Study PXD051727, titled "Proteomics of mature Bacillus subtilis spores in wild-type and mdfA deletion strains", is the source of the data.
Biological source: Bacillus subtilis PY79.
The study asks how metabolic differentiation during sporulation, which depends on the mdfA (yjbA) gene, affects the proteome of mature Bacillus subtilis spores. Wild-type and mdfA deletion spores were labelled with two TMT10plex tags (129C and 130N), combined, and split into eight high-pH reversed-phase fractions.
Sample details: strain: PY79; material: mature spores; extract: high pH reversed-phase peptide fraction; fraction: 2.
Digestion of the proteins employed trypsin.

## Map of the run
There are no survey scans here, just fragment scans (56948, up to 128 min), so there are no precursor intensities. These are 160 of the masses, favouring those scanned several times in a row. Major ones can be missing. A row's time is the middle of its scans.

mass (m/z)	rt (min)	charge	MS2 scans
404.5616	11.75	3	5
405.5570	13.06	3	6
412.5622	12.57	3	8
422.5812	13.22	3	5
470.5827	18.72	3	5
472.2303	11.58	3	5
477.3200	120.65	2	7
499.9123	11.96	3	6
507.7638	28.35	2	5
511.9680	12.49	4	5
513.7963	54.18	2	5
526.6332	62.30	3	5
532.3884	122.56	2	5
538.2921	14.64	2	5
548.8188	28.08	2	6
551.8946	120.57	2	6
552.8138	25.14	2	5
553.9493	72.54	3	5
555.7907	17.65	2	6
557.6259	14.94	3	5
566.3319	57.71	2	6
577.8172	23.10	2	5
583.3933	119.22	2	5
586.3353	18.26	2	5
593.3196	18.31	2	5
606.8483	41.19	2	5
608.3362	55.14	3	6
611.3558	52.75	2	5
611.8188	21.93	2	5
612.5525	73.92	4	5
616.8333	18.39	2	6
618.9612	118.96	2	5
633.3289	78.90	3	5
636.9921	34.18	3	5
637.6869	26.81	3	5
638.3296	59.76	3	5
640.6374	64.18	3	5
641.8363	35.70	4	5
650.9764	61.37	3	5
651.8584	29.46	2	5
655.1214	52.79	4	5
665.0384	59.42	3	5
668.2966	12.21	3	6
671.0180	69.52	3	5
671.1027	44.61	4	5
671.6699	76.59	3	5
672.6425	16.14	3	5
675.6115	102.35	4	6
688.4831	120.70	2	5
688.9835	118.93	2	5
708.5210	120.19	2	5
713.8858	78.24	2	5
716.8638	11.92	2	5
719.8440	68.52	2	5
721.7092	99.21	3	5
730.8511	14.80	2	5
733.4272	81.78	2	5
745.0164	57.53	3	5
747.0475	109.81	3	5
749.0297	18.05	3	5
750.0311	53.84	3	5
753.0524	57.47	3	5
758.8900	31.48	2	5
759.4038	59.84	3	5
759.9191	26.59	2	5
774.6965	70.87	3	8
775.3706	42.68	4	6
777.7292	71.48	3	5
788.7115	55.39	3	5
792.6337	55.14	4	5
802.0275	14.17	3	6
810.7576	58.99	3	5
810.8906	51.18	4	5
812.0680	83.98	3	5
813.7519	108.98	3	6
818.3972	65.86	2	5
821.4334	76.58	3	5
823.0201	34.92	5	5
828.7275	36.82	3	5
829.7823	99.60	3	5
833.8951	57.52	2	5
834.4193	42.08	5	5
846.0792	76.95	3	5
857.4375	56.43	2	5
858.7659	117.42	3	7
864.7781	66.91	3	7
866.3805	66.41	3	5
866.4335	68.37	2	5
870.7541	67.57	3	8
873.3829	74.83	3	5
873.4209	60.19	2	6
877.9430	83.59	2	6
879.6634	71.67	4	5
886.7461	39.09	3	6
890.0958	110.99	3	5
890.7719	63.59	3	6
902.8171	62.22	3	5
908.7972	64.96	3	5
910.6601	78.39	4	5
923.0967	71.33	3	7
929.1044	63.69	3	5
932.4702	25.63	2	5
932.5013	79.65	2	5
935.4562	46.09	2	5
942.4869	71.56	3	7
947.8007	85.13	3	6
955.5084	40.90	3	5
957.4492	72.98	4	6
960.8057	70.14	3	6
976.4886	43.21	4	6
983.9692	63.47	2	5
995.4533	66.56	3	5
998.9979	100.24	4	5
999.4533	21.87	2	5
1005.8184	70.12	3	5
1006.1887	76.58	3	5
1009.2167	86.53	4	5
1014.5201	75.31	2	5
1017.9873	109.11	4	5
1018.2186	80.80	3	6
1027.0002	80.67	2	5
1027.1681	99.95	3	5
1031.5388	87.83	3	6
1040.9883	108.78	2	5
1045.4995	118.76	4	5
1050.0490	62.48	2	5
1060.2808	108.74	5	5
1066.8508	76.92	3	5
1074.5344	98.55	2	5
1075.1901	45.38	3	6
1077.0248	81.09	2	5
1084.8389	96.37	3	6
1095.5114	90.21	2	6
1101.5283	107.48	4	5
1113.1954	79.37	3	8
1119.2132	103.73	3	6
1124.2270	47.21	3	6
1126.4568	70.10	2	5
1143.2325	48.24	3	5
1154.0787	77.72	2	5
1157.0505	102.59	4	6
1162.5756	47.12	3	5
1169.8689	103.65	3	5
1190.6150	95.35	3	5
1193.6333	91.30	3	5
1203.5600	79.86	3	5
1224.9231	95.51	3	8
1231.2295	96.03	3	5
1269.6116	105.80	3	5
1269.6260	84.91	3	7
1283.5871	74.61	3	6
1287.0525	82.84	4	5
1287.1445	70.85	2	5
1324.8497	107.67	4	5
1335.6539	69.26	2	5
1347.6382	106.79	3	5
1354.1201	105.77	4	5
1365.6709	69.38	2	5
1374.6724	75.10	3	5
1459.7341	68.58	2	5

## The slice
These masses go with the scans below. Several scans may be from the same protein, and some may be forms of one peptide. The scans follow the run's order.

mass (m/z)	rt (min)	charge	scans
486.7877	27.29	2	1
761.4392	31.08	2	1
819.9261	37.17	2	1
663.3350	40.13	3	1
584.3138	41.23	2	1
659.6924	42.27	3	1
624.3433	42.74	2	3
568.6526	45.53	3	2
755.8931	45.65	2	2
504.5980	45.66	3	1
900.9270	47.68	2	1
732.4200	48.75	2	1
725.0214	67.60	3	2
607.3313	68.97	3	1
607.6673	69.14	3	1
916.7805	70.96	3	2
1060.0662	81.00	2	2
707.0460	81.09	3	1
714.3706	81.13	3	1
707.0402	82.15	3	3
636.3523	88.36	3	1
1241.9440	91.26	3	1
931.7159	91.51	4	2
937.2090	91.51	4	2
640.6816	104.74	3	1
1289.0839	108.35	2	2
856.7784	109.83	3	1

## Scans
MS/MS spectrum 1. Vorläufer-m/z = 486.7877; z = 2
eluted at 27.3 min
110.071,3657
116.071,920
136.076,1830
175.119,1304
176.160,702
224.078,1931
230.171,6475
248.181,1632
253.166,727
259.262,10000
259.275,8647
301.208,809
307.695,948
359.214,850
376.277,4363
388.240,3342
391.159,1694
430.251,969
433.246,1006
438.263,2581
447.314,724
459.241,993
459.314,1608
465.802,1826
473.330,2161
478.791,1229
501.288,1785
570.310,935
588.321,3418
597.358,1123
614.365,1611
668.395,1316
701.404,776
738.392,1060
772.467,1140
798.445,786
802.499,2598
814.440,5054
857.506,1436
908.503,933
Explained peaks:
intact tag 230.171
b4 588.321
b3 501.288
y6 614.365
b6 857.506
b2 430.251
b4-H2O 570.310
y1 116.071
b1 359.214
b5 701.404
Call: [+229.1629]-EAASLRP
Probability: 90%
Other contenders: none close

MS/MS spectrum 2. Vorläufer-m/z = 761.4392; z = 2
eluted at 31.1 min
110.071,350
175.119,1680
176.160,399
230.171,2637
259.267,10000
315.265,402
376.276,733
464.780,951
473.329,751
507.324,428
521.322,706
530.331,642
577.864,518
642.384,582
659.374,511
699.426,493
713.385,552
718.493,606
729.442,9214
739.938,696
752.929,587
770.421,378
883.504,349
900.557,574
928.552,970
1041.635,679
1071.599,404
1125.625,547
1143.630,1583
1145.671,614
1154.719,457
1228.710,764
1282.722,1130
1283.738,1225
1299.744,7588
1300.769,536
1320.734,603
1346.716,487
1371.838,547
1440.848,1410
Explained peaks:
precursor-CH4SO++ 729.442
intact tag 230.171
y1 175.119
b4-CH4SO 928.552
b5-CH4SO 1041.635
y4 530.331
y7 1145.671
precursor-NH3++ 752.929
y5 659.374
b6-CH4SO 1154.719
Call: [+229.1629]-M[+15.9949]K[+229.1629]EEIIER
Probability: 90%
Other contenders: none close

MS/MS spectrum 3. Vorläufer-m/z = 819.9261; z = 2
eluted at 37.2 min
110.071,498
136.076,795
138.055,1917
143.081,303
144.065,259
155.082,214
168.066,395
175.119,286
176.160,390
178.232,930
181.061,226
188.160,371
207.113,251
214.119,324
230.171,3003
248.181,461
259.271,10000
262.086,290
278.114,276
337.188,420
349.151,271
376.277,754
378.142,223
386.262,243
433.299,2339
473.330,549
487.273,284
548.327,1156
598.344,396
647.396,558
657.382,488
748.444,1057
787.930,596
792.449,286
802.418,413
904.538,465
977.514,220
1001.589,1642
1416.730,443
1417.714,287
Explained peaks:
intact tag 230.171
y2 433.299
y8 1001.589
y3 548.327
y5 748.444
imm Y 136.076
y1 376.277
precursor-CH4SO++ 787.930
y4 647.396
y7 904.538
b3 214.119
b2 143.081
int AYN 349.151
Call: AAAYNM[+15.9949]PGVTVDGK[+229.1629]
Probability: 99%
Other contenders: none close

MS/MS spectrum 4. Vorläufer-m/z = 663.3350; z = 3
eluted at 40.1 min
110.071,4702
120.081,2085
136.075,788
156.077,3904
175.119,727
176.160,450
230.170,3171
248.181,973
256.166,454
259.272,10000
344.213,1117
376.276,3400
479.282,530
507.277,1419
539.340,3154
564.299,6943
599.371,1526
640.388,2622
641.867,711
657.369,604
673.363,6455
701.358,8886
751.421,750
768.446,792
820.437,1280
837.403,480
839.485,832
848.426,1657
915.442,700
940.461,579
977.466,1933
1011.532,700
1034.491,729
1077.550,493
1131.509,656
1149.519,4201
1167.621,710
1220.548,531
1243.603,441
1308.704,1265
Explained peaks:
b4 701.358
b3 564.299
a4 673.363
imm H 110.071
b8 1149.519
y1 376.276
intact tag 230.170
y2 539.340
y3 640.388
imm F 120.081
b6 977.466
b5 848.426
b2 507.277
a5 820.437
b1 344.213
y5 839.485
y4 768.446
imm Y 136.075
y4-NH3 751.421
b7 1034.491
y7 1011.532
b8-H2O 1131.509
b9 1220.548
a2 479.282
Call: [+229.1629]-NYGHFEGDAQTYK[+229.1629]
Probability: 99%
Other contenders: none close

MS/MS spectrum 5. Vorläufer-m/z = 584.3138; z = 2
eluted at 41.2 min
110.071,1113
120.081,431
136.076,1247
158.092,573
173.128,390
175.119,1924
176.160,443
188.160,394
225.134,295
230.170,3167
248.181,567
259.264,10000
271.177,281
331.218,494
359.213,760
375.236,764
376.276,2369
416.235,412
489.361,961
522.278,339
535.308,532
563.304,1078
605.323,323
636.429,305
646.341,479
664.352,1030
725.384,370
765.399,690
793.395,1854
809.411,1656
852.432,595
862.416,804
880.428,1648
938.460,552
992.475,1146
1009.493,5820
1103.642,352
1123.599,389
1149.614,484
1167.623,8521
Explained peaks:
precursor 1167.623
intact tag 230.170
y1 175.119
b5 793.395
y7 809.411
b6 880.428
b3 563.304
b4 664.352
b6-H2O 862.416
y3 375.236
b1 359.213
a5 765.399
a6 852.432
y1-NH3 158.092
a3 535.308
a1 331.218
b4-H2O 646.341
imm F 120.081
b2 416.235
y5 605.323
y2-NH3 271.177
Call: [+229.1629]-EGFTESLR
Probability: 99%
Other contenders: none close

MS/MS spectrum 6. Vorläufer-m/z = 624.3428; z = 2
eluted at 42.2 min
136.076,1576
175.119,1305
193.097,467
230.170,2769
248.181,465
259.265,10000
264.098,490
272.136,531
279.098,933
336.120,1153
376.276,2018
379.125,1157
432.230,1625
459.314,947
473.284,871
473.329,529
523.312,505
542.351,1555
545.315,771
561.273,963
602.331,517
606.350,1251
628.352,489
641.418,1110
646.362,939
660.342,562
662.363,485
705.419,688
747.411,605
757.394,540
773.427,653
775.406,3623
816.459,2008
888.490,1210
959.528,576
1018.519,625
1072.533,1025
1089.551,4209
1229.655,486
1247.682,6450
Explained peaks:
precursor 1247.682
b5 775.406
intact tag 230.170
y7 816.459
b2 432.230
y1 175.119
b6 888.490
b4 646.362
y4 473.284
b3 545.315
a5 747.411
b7 959.528
b5-H2O 757.394
y2-NH3 272.136
y5 602.331
b4-H2O 628.352
Call: [+229.1629]-SDLTELANR
Probability: 99%
Other contenders: none close

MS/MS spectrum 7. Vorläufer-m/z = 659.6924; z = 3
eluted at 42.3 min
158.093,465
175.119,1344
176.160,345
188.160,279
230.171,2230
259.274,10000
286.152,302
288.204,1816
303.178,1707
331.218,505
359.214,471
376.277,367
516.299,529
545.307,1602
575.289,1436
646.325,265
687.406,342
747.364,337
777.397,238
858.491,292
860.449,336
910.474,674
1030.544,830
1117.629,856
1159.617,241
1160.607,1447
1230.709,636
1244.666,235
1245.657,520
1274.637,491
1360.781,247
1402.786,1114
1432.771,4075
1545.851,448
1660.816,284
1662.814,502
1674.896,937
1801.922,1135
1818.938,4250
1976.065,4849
Explained peaks:
b9 1432.771
intact tag 230.171
y2 303.178
y4 545.307
b3 575.289
y1 175.119
y10 1402.786
b11 1674.896
b6 1117.629
b7 1230.709
a1 331.218
b1 359.214
y1-NH3 158.093
b10 1545.851
y6 747.364
y7 860.449
y2-NH3 286.152
b4 646.325
Call: [+229.1629]-ETDANK[+229.1629]LSDIEQR
Probability: 99%
Other contenders: none close

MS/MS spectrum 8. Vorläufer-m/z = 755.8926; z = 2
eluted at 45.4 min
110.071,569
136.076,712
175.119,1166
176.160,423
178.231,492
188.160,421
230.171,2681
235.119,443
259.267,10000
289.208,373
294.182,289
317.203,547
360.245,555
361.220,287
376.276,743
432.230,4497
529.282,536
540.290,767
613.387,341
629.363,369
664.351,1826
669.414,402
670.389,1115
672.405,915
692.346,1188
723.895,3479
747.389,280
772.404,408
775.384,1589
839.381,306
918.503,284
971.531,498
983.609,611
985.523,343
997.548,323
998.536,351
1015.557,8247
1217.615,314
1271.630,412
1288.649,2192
Explained peaks:
y9-CH4SO 1015.557
b2 432.230
precursor-CH4SO++ 723.895
intact tag 230.171
a4 664.351
b5-CH4SO 775.384
b4 692.346
y1 175.119
y6 672.405
imm Y 136.076
b1 317.203
b3 529.282
a1 289.208
b7-CH4SO 985.523
b5 839.381
y3 361.220
y8-CH4SO 918.503
Call: [+229.1629]-SDPYM[+15.9949]PLTSVR
Probability: 99%
Other contenders: none close

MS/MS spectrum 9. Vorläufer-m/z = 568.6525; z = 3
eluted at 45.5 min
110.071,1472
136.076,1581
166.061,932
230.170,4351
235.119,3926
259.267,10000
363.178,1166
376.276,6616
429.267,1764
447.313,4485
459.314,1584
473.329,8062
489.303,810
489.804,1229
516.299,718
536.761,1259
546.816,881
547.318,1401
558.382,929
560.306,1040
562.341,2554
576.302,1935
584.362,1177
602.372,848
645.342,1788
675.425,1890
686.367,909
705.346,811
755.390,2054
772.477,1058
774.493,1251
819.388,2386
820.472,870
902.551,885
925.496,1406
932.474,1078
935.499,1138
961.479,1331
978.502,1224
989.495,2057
Explained peaks:
y2 473.329
y1 376.276
intact tag 230.170
b5 819.388
b7 989.495
b5-CH4SO 755.390
b3 576.302
b2 429.267
b7-CH4SO 925.496
precursor-CH4SO+++ 547.318
y3-H2O 584.362
b6 932.474
y5 772.477
y3 602.372
b4 705.346
Call: [+229.1629]-QAM[+15.9949]ENLGIEPK[+229.1629]
Probability: 99%
Other contenders: none close

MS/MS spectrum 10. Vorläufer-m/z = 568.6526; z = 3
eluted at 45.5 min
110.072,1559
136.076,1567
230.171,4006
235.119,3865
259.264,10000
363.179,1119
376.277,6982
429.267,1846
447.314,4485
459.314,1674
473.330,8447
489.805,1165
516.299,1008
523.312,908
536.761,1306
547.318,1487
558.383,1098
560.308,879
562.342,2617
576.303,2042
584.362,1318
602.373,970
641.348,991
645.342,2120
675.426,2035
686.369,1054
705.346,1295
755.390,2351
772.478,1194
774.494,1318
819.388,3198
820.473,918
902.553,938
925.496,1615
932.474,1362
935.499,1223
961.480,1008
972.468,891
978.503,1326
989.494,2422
The same precursor as scan 9 and at about the same time. Recurring here: scan 9's b4, b5, b6, b7, y1, y2, y3 and y5.
Explained peaks:
y2 473.330
y1 376.277
intact tag 230.171
b5 819.388
b7 989.494
b5-CH4SO 755.390
b3 576.303
b2 429.267
b7-CH4SO 925.496
precursor-CH4SO+++ 547.318
b6 932.474
y3-H2O 584.362
b4 705.346
y5 772.478
b4-CH4SO 641.348
y3 602.373
b7-NH3 972.468
Call: [+229.1629]-QAM[+15.9949]ENLGIEPK[+229.1629]
Probability: 99%
Other contenders: none close

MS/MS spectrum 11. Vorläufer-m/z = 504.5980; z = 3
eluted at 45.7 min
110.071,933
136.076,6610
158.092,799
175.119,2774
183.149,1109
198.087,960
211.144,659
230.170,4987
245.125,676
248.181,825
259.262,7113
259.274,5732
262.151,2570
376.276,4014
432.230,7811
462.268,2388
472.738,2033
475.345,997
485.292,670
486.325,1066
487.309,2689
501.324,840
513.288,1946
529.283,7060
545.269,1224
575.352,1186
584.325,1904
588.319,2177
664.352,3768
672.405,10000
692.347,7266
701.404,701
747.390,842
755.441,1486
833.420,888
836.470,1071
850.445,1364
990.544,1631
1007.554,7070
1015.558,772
Explained peaks:
y6 672.405
b2 432.230
b4 692.347
b3 529.283
imm Y 136.076
intact tag 230.170
a4 664.352
y1 175.119
y4 462.268
y7-CH4SO 755.441
y5 575.352
int PL-CO 183.149
y1-NH3 158.092
y9-CH4SO 1015.558
int PL 211.144
Call: [+229.1629]-SDPYM[+15.9949]PLTSVR at M+1
Probability: 95%
Other contenders: none close

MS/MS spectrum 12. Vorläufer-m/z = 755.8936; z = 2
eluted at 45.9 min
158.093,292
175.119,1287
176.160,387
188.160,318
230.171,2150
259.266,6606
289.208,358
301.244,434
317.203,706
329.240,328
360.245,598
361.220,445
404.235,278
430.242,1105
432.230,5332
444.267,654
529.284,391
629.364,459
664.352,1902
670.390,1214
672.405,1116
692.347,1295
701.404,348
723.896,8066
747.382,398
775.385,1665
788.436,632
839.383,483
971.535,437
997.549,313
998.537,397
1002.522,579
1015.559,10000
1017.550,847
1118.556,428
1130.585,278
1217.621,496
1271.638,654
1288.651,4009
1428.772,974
The same precursor as scan 8 and at about the same time. Shared peaks include that scan's b1, b2, b3, b4, b5, y1, y3 and y6.
Explained peaks:
y9-CH4SO 1015.559
precursor-CH4SO++ 723.896
b2 432.230
intact tag 230.171
a4 664.352
b5-CH4SO 775.385
b4 692.347
y1 175.119
y6 672.405
b1 317.203
b5 839.383
y3 361.220
precursor-NH3++ 747.382
b3 529.284
a1 289.208
y1-NH3 158.093
a2 404.235
y10-CH4SO 1130.585
Call: [+229.1629]-SDPYM[+15.9949]PLTSVR
Probability: 99%
Other contenders: none close

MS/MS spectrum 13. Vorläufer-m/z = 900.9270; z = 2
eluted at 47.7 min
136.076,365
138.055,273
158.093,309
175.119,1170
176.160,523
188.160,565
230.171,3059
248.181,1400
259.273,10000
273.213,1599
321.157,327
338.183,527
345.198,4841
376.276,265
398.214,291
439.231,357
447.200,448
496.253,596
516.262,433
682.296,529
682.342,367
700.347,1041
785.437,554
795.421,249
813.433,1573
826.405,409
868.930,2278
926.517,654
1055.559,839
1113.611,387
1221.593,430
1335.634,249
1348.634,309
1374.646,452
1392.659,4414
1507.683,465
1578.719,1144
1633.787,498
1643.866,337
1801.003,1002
Explained peaks:
b1 345.198
y13-CH4SO 1392.659
intact tag 230.171
precursor-CH4SO++ 868.930
b7 813.433
y1 175.119
b6 700.347
b9 1055.559
b8 926.517
a7 785.437
y5-CH4SO 682.296
y2 338.183
b4 516.262
y10-CH4SO 1221.593
b6-H2O 682.342
imm Y 136.076
y3 439.231
y2-NH3 321.157
y1-NH3 158.093
y12-CH4SO 1335.634
b7-H2O 795.421
Call: [+229.1629]-N[+0.9840]GGGPSLIEC[+57.0215]M[+15.9949]TYR
Probability: 99%
Other contenders: none close

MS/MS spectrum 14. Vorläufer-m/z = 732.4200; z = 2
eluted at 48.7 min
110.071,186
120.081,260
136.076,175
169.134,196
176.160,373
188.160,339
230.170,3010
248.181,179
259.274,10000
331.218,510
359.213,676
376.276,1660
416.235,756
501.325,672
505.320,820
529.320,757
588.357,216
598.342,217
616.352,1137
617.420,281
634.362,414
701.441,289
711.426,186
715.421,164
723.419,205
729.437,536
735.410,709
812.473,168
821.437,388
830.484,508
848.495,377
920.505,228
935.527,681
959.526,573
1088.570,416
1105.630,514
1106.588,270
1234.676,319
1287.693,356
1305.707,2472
Explained peaks:
intact tag 230.170
y1 376.276
b4 616.352
y2 505.320
b3 529.320
b2 416.235
y4 735.410
y6 935.527
b1 359.213
a3 501.325
b7 959.526
b5 729.437
y8 1105.630
a1 331.218
b6 830.484
b8 1088.570
y3 634.362
y5 848.495
a5 701.441
b4-H2O 598.342
a4 588.357
precursor-H2O++ 723.419
b5-H2O 711.426
b6-H2O 812.473
Call: [+229.1629]-EGLSLTEEK[+229.1629]
Probability: 99%
Other contenders: none close

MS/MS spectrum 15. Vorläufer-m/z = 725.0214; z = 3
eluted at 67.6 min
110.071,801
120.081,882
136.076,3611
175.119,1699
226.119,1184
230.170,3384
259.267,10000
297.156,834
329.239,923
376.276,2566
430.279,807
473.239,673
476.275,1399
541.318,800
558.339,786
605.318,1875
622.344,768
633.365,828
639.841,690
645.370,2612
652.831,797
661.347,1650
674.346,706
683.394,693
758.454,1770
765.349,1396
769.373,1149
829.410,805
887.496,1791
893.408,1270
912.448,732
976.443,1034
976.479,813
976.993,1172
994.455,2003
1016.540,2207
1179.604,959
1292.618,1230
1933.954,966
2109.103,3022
Explained peaks:
imm Y 136.076
intact tag 230.170
y6 645.370
y9 1016.540
b6 994.455
b3 605.318
y8 887.496
y7 758.454
y1 175.119
b2 476.275
b4 765.349
b5 893.408
b6-H2O 976.443
y10 1179.604
b1 329.239
y4 430.279
b5-CH4SO 829.410
b3-CH4SO 541.318
y5 558.339
Call: [+229.1629]-VM[+15.9949]EC[+57.0215]QTYEELSQIAAR
Probability: 99%
Other contenders: none close

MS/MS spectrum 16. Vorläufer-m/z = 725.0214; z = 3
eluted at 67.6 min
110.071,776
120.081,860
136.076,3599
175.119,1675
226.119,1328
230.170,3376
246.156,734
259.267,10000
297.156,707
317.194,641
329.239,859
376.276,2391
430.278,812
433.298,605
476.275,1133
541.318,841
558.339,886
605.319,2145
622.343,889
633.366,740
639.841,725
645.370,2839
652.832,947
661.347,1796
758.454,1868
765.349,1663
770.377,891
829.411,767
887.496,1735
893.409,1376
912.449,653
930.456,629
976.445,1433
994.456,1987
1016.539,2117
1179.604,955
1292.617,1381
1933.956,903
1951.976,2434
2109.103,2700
Same precursor as scan 15 and at about the same time. Recurring here: that scan's y1, y4, y5, y6, y7, y8, y9 and y10.
Explained peaks:
imm Y 136.076
intact tag 230.170
y6 645.370
b3 605.319
y9 1016.539
b6 994.456
y7 758.454
y8 887.496
y1 175.119
b4 765.349
b6-H2O 976.445
b5 893.409
b2 476.275
y10 1179.604
y5 558.339
b1 329.239
b3-CH4SO 541.318
y4 430.278
b5-CH4SO 829.411
y2 246.156
y3 317.194
b6-CH4SO 930.456
Call: [+229.1629]-VM[+15.9949]EC[+57.0215]QTYEELSQIAAR
Probability: 99%
Other contenders: none close

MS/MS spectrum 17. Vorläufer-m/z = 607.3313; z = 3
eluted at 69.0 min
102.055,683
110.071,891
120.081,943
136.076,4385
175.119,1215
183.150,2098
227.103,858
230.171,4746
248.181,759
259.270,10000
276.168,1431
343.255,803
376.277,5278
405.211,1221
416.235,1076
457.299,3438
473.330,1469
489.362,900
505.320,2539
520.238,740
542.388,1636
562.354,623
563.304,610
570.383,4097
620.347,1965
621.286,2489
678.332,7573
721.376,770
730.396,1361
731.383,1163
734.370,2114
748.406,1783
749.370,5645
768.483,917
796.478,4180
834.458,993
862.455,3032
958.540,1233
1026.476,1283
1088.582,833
Explained peaks:
b4 678.332
b5 749.370
y1 376.277
intact tag 230.171
b6 862.455
y2 505.320
y3 620.347
y4 748.406
y4-H2O 730.396
y6 958.540
y4-NH3 731.383
b2 416.235
a6 834.458
imm F 120.081
a5 721.376
imm E 102.055
b3 563.304
Call: [+229.1629]-ADFDALPIQDEK[+229.1629]
Probability: 99%
Other contenders: none close
Apparently also in the isolation window: [+229.1629]-LNLPEYEITDETR [z=3] - y1 175.119, y2 276.168, y3 405.211, b2 457.299, y4 520.238, b3 570.383, y5 621.286, y6 734.370, b5 796.478, y8 1026.476, b7 1088.582

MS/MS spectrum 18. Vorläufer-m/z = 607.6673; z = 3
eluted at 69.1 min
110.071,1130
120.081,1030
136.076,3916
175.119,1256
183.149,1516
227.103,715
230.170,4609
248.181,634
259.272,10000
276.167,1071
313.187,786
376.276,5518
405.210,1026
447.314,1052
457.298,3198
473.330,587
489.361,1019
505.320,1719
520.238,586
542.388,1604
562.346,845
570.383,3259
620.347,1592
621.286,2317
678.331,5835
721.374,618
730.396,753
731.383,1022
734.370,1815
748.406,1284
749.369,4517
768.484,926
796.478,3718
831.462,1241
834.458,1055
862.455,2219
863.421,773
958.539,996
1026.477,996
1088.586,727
Explained peaks:
b4 678.331
y1 376.276
intact tag 230.170
b5 749.369
b6 862.455
y2 505.320
y3 620.347
y4 748.406
a6 834.458
imm F 120.081
y4-NH3 731.383
y6 958.539
y4-H2O 730.396
a5 721.374
Call: [+229.1629]-ADFDALPIQDEK[+229.1629] at M+1
Probability: 99%
Other contenders: none close

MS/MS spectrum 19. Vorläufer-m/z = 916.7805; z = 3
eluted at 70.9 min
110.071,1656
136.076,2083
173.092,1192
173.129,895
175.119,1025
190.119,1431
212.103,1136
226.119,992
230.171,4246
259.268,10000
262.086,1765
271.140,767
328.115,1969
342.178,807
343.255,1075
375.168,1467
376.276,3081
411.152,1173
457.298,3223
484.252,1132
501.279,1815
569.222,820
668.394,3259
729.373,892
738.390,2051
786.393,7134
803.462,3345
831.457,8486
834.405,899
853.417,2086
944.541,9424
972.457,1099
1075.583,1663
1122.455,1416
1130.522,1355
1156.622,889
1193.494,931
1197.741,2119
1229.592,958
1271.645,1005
Explained peaks:
b6 944.541
b5 831.457
intact tag 230.171
a5 803.462
b4 668.394
b2 457.298
y1 376.276
imm Y 136.076
int NPY 375.168
b1 343.255
Call: [+229.1629]-LNNPYLIC[+57.0215]DMEQ[+0.9840]YEN[+0.9840]LMK[+229.1629]
Probability: 35%
Other contenders: [+229.1629]-LNNPYLIC[+57.0215]DMEQYEN[+0.9840]LMK[+229.1629] at M+1 (15%)
Either deamidation, or the instrument picked a heavier isotope.

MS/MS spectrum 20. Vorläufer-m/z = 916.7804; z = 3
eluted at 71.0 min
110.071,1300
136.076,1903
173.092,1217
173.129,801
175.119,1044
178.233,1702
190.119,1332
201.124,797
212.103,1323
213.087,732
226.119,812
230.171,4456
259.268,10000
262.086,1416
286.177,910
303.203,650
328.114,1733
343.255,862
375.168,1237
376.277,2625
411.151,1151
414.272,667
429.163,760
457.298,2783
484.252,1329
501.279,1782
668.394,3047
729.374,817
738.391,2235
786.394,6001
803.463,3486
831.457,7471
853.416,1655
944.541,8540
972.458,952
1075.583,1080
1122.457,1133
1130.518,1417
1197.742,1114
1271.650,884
Explained peaks:
b6 944.541
b5 831.457
intact tag 230.171
a5 803.463
b4 668.394
b2 457.298
y1 376.277
imm Y 136.076
int NPY 375.168
b1 343.255
Call: [+229.1629]-LNNPYLIC[+57.0215]DMEQ[+0.9840]YEN[+0.9840]LMK[+229.1629]
Probability: 40%
Other contenders: [+229.1629]-LNNPYLIC[+57.0215]DMEQYEN[+0.9840]LMK[+229.1629] at M+1 (15%)
Either deamidation, or the instrument picked a heavier isotope.

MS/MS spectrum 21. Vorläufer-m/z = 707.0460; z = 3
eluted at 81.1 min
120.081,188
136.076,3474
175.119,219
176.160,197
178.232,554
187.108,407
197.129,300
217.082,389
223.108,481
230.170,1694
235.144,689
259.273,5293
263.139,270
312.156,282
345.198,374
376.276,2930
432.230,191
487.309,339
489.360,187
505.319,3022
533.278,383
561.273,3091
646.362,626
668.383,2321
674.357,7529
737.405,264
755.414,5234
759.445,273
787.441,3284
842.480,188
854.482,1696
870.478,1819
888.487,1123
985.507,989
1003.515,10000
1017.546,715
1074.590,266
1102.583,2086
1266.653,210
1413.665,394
Explained peaks:
b7 1003.515
b4 674.357
y4 755.414
imm Y 136.076
b5 787.441
b3 561.273
y2 505.319
y1 376.276
y3 668.383
b8 1102.583
b6-H2O 870.478
y5 854.482
intact tag 230.170
b6 888.487
b7-H2O 985.507
y6 1017.546
int VY-CO 235.144
a4 646.362
int VS 187.108
int SE 217.082
a3 533.278
b1 345.198
y2-H2O 487.309
a5 759.445
int VY 263.139
a8 1074.590
y4-H2O 737.405
b2 432.230
Call: [+229.1629]-DSELLTDVYVSYEK[+229.1629]
Probability: 99%
Other contenders: none close

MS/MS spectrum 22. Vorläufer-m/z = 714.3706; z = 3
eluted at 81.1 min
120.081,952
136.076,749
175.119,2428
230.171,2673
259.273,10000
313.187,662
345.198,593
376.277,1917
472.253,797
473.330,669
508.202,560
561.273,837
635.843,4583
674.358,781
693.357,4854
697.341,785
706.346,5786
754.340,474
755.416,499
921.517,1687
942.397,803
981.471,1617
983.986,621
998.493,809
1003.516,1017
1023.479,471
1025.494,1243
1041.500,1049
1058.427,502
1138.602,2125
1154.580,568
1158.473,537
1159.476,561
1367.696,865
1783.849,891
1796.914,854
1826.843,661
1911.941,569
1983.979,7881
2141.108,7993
Explained peaks:
precursor 2141.108
intact tag 230.171
y1 376.277
b7 1025.494
y13 1796.914
b3 561.273
b4 674.358
imm Y 136.076
b1 345.198
y4 755.416
Call: [+229.1629]-DSELLTDVYVSYEK[+229.1629], carrying a sodium ion in place of a proton (+21.982 Da) at an undetermined site
Probability: 40%
Other contenders: none close

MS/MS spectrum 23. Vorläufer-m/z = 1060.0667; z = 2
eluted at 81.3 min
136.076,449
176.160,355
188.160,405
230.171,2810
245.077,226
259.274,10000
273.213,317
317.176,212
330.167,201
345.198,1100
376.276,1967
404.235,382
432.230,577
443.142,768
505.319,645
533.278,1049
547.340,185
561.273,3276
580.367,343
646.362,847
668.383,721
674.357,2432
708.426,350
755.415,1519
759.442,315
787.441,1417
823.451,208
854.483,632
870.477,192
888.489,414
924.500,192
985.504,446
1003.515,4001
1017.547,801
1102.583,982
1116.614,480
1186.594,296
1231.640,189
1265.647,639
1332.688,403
Same neutral mass as scan 21, in a different charge state and at about the same time. Recurring here: that scan's b7, b8, y1, y2, y3, y4, y5 and y6.
Explained peaks:
b7 1003.515
b3 561.273
intact tag 230.171
b4 674.357
y1 376.276
y4 755.415
b5 787.441
b1 345.198
a3 533.278
b8 1102.583
a4 646.362
y6 1017.547
y3 668.383
y2 505.319
b9 1265.647
y5 854.483
b2 432.230
y7 1116.614
imm Y 136.076
b7-H2O 985.504
b6 888.489
y9 1332.688
a2 404.235
a5 759.442
int SEL 330.167
b6-H2O 870.477
y8 1231.640
Call: [+229.1629]-DSELLTDVYVSYEK[+229.1629]
Probability: 99%
Other contenders: none close

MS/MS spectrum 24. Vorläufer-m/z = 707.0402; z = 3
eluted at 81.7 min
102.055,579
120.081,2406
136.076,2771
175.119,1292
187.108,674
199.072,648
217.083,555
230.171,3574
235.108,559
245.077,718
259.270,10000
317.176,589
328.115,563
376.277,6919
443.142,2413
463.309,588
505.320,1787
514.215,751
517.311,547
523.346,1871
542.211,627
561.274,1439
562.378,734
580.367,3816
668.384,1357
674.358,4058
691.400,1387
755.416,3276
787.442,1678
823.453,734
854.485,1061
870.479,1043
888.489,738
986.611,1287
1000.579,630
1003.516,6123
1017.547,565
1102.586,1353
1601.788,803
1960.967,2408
Same precursor as scan 21. Shared peaks include scan 21's b7, b8, y1, y2, y3, y4, y5 and y6.
Explained peaks:
y1 376.277
b7 1003.516
b4 674.358
intact tag 230.171
y4 755.416
imm Y 136.076
y2 505.320
b5 787.442
b3 561.274
y3 668.384
b8 1102.586
y5 854.485
b6-H2O 870.479
b6 888.489
int VS 187.108
int SE-H2O 199.072
imm E 102.055
y6 1017.547
int SE 217.083
Call: [+229.1629]-DSELLTDVYVSYEK[+229.1629]
Probability: 90%
Other contenders: none close

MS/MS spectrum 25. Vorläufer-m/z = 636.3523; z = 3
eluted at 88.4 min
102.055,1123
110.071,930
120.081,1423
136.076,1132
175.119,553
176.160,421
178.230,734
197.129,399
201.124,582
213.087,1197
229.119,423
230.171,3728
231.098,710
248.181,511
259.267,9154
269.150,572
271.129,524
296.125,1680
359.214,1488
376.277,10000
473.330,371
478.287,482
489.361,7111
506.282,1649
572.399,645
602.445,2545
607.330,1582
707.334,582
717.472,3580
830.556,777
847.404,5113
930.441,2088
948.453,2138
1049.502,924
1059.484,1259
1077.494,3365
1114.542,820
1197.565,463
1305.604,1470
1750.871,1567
Explained peaks:
y1 376.277
y2 489.361
b5 847.404
intact tag 230.171
y4 717.472
b7 1077.494
y3 602.445
b6 948.453
b6-H2O 930.441
b2 506.282
a3 607.330
b1 359.214
b9 1305.604
imm F 120.081
b7-H2O 1059.484
int PD 213.087
imm E 102.055
a7 1049.502
y5 830.556
int TE 231.098
int LD-CO 201.124
a2 478.287
int LD 229.119
Call: [+229.1629]-EFEPDTELDLLK[+229.1629]
Probability: 99%
Other contenders: none close

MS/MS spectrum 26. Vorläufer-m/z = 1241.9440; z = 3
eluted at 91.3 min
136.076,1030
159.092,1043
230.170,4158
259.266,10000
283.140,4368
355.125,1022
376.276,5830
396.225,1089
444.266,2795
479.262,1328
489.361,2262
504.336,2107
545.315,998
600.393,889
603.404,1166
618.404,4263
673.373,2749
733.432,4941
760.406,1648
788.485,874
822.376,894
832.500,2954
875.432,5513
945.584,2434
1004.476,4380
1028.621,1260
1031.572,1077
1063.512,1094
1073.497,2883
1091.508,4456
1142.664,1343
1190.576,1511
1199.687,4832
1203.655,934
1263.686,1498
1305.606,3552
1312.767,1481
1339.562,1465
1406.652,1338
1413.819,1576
Explained peaks:
y1 376.276
b6 875.432
y4 733.432
y9-CH4SO 1199.687
b8 1091.508
b7 1004.476
int PGQ 283.140
y3 618.404
intact tag 230.170
b10 1305.606
y5 832.500
b8-H2O 1073.497
b2 444.266
b4 673.373
y6 945.584
y2 489.361
b5 760.406
y11-CH4SO 1413.819
b9 1190.576
y9 1263.686
y10-CH4SO 1312.767
y8-CH4SO 1142.664
b11 1406.652
y7-CH4SO 1028.621
a8 1063.512
int PGQL 396.225
b3 545.315
y3-H2O 600.393
Call: [+229.1629]-VDTQSDESVDTC[+57.0215]PSTPGQLTLGNM[+15.9949]LVDELK[+229.1629]
Probability: 99%
Other contenders: none close

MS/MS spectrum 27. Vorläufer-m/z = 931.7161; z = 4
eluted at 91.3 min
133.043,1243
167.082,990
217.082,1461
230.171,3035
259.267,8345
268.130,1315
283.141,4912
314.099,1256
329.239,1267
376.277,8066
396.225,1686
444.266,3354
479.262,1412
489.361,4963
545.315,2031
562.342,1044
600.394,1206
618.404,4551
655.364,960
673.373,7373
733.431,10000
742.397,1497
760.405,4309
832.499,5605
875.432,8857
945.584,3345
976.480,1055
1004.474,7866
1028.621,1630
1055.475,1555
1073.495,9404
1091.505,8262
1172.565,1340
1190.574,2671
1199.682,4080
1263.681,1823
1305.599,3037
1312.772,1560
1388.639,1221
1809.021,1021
Same neutral mass as scan 26, at another charge and at about the same time. Recurring here: that scan's b10, y1, y2, y3, y4, y5, y6 and y9.
Explained peaks:
y4 733.431
b8-H2O 1073.495
b6 875.432
b8 1091.505
y1 376.277
b7 1004.474
b4 673.373
y5 832.499
y2 489.361
int PGQ 283.141
y3 618.404
b5 760.405
y9-CH4SO 1199.682
b2 444.266
y6 945.584
b10 1305.599
intact tag 230.171
b9 1190.574
b3 545.315
y9 1263.681
int PGQL 396.225
y7-CH4SO 1028.621
y10-CH4SO 1312.772
b5-H2O 742.397
int DT 217.082
b9-H2O 1172.565
b1 329.239
imm C(cam) 133.043
b11-H2O 1388.639
y3-H2O 600.394
a7 976.480
b4-H2O 655.364
Call: [+229.1629]-VDTQSDESVDTC[+57.0215]PSTPGQLTLGNM[+15.9949]LVDELK[+229.1629]
Probability: 99%
Other contenders: none close

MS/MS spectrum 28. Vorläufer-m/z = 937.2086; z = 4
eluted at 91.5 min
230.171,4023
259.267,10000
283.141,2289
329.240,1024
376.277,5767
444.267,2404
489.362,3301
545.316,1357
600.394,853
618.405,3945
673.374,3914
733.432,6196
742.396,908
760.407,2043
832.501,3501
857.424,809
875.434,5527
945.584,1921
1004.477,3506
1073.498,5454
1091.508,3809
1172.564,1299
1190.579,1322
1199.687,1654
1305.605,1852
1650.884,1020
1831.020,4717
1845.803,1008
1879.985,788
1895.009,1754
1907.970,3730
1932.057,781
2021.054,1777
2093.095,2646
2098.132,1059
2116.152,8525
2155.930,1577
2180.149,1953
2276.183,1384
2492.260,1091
Explained peaks: none made
Call: unidentified

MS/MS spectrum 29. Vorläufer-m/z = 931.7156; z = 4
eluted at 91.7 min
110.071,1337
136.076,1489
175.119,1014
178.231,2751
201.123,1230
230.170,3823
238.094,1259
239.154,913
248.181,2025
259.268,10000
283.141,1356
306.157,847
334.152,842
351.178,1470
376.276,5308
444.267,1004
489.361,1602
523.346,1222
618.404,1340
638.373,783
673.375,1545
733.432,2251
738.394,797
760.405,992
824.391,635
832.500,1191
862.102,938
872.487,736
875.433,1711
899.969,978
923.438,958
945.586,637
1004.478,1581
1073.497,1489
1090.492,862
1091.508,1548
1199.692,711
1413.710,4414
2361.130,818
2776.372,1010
Same precursor as scan 27 and at about the same time. Shared peaks include scan 27's b7, b8, y1, y2, y3, y4, y5 and y6.
Explained peaks:
y1 376.276
intact tag 230.170
y4 733.432
b6 875.433
y2 489.361
b7 1004.478
b8 1091.508
b4 673.375
b8-H2O 1073.497
int PGQ 283.141
y3 618.404
y5 832.500
b2 444.267
b5 760.405
y9-CH4SO 1199.692
y6 945.586
Call: [+229.1629]-VDTQSDESVDTC[+57.0215]PSTPGQLTLGNM[+15.9949]LVDELK[+229.1629]
Probability: 90%
Other contenders: none close

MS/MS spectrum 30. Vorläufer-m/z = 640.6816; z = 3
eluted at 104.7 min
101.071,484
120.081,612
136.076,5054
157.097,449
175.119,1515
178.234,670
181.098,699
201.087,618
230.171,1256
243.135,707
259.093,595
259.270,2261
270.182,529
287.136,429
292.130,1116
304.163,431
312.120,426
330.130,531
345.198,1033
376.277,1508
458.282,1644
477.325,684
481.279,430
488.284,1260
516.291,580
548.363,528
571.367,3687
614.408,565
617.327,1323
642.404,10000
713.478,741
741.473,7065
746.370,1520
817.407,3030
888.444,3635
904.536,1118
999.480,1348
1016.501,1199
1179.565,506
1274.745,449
Explained peaks:
b4 642.404
b5 741.473
imm Y 136.076
b3 571.367
y8 888.444
y7 817.407
b2 458.282
y6 746.370
y1 175.119
y9-NH3 999.480
y5 617.327
y4 488.284
intact tag 230.171
y9 1016.501
b6 904.536
int YQ 292.130
b1 345.198
a5 713.478
int IE 243.135
int AE 201.087
int EE 259.093
a4 614.408
int AEE 330.130
y10 1179.565
imm Q 101.071
y2 304.163
y2-NH3 287.136
int AEE-H2O 312.120
Call: [+229.1629]-DILAVYQAAEEAIER
Probability: 99%
Other contenders: none close

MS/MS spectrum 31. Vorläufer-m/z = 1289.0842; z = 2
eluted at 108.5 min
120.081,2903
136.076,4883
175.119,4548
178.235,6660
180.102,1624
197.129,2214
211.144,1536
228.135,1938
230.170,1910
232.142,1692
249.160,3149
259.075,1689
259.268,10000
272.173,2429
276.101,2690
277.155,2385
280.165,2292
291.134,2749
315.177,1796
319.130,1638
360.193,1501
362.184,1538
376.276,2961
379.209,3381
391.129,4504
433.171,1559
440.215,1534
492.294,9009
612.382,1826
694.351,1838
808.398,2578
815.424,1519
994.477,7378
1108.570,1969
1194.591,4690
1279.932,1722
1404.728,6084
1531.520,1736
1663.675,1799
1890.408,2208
Explained peaks: none made
Call: not identified

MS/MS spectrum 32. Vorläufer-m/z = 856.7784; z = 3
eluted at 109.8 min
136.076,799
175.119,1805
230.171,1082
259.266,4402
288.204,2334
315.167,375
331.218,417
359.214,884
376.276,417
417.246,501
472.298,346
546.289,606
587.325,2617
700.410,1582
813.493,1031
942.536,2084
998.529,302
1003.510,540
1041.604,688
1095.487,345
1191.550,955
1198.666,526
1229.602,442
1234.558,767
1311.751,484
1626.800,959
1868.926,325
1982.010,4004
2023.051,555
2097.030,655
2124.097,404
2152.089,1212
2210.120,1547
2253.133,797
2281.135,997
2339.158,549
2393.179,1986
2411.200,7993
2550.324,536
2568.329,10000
Explained peaks:
precursor 2568.329
y2 288.204
y1 175.119
y16 2210.120
b14 2152.089
intact tag 230.171
b15 2281.135
b1 359.214
a15 2253.133
y15 2097.030
y3 417.246
a1 331.218
a14 2124.097
b2 472.298
Call: [+229.1629]-EINK[+229.1629]QLDGC[+57.0215]FEEMVEIR
Probability: 60%
Other contenders: none close

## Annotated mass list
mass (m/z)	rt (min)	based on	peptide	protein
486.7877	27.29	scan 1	[+229.1629]-EAASLRP	nagB
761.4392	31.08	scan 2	[+229.1629]-M[+15.9949]K[+229.1629]EEIIER	pepT
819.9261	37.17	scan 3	AAAYNM[+15.9949]PGVTVDGK[+229.1629]	acoA
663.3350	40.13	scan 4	[+229.1629]-NYGHFEGDAQTYK[+229.1629]	acoA
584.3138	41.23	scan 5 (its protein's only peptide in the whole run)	[+229.1629]-EGFTESLR	yfkQ (rests on one peptide)
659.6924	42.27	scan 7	[+229.1629]-ETDANK[+229.1629]LSDIEQR	acoA
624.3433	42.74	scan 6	[+229.1629]-SDLTELANR	yflN
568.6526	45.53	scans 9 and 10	[+229.1629]-QAM[+15.9949]ENLGIEPK[+229.1629]	pepT
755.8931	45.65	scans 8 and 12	[+229.1629]-SDPYM[+15.9949]PLTSVR	yflN
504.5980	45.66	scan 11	[+229.1629]-SDPYM[+15.9949]PLTSVR at M+1	yflN
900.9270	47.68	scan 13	[+229.1629]-N[+0.9840]GGGPSLIEC[+57.0215]M[+15.9949]TYR	acoA
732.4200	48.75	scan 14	[+229.1629]-EGLSLTEEK[+229.1629]	acoA
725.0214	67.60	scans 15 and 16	[+229.1629]-VM[+15.9949]EC[+57.0215]QTYEELSQIAAR	nagB
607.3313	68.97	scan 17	[+229.1629]-ADFDALPIQDEK[+229.1629]	yhaA
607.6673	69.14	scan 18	[+229.1629]-ADFDALPIQDEK[+229.1629] at M+1	yhaA
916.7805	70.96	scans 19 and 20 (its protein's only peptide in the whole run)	[+229.1629]-LNNPYLIC[+57.0215]DMEQ[+0.9840]YEN[+0.9840]LMK[+229.1629] (only a guess)	locD, if the peptide is right (rests on one peptide)
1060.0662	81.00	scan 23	[+229.1629]-DSELLTDVYVSYEK[+229.1629]	acoA
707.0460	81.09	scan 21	[+229.1629]-DSELLTDVYVSYEK[+229.1629]	acoA
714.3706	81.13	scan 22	[+229.1629]-DSELLTDVYVSYEK[+229.1629] with a sodium ion in place of a proton (+21.982 Da); the site is not settled (only a guess)	acoA, if the peptide is right
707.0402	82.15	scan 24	[+229.1629]-DSELLTDVYVSYEK[+229.1629]	acoA
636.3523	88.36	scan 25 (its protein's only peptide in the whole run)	[+229.1629]-EFEPDTELDLLK[+229.1629]	adeC (rests on one peptide)
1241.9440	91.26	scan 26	[+229.1629]-VDTQSDESVDTC[+57.0215]PSTPGQLTLGNM[+15.9949]LVDELK[+229.1629]	pepT
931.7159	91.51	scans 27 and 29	[+229.1629]-VDTQSDESVDTC[+57.0215]PSTPGQLTLGNM[+15.9949]LVDELK[+229.1629]	pepT
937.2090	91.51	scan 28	no label	-
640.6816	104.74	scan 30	[+229.1629]-DILAVYQAAEEAIER	acoA
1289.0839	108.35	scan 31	no label	-
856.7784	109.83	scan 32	[+229.1629]-EINK[+229.1629]QLDGC[+57.0215]FEEMVEIR (uncertain)	yhaA, if the peptide is right

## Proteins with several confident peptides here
- Scans 1, 15 and 16: 2 peptides of Glucosamine-6-phosphate deaminase 1 (nagB, O35000). These scans cover residues 3-18 and 236-242 of its 242 residues.
- Scans 2, 9, 10, 26, 27 and 29: 3 peptides of Peptidase T (pepT, P55179). These scans cover residues 1-8, 15-44 and 340-350 of its 410 residues.
- Scans 3, 4, 7, 13, 14, 21, 23, 24 and 30: 7 peptides of Acetoin:2,6-dichlorophenolindophenol oxidoreductase subunit alpha (acoA, O31404). These scans cover residues 7-15, 203-231, 234-260, 285-297 and 317-330 of its 333 residues. Scan 22 may belong here too.
- Scans 6, 8, 11 and 12: 2 peptides of Probable metallo-hydrolase YflN (yflN, O34409). These scans cover residues 2-12 and 252-260 of its 264 residues.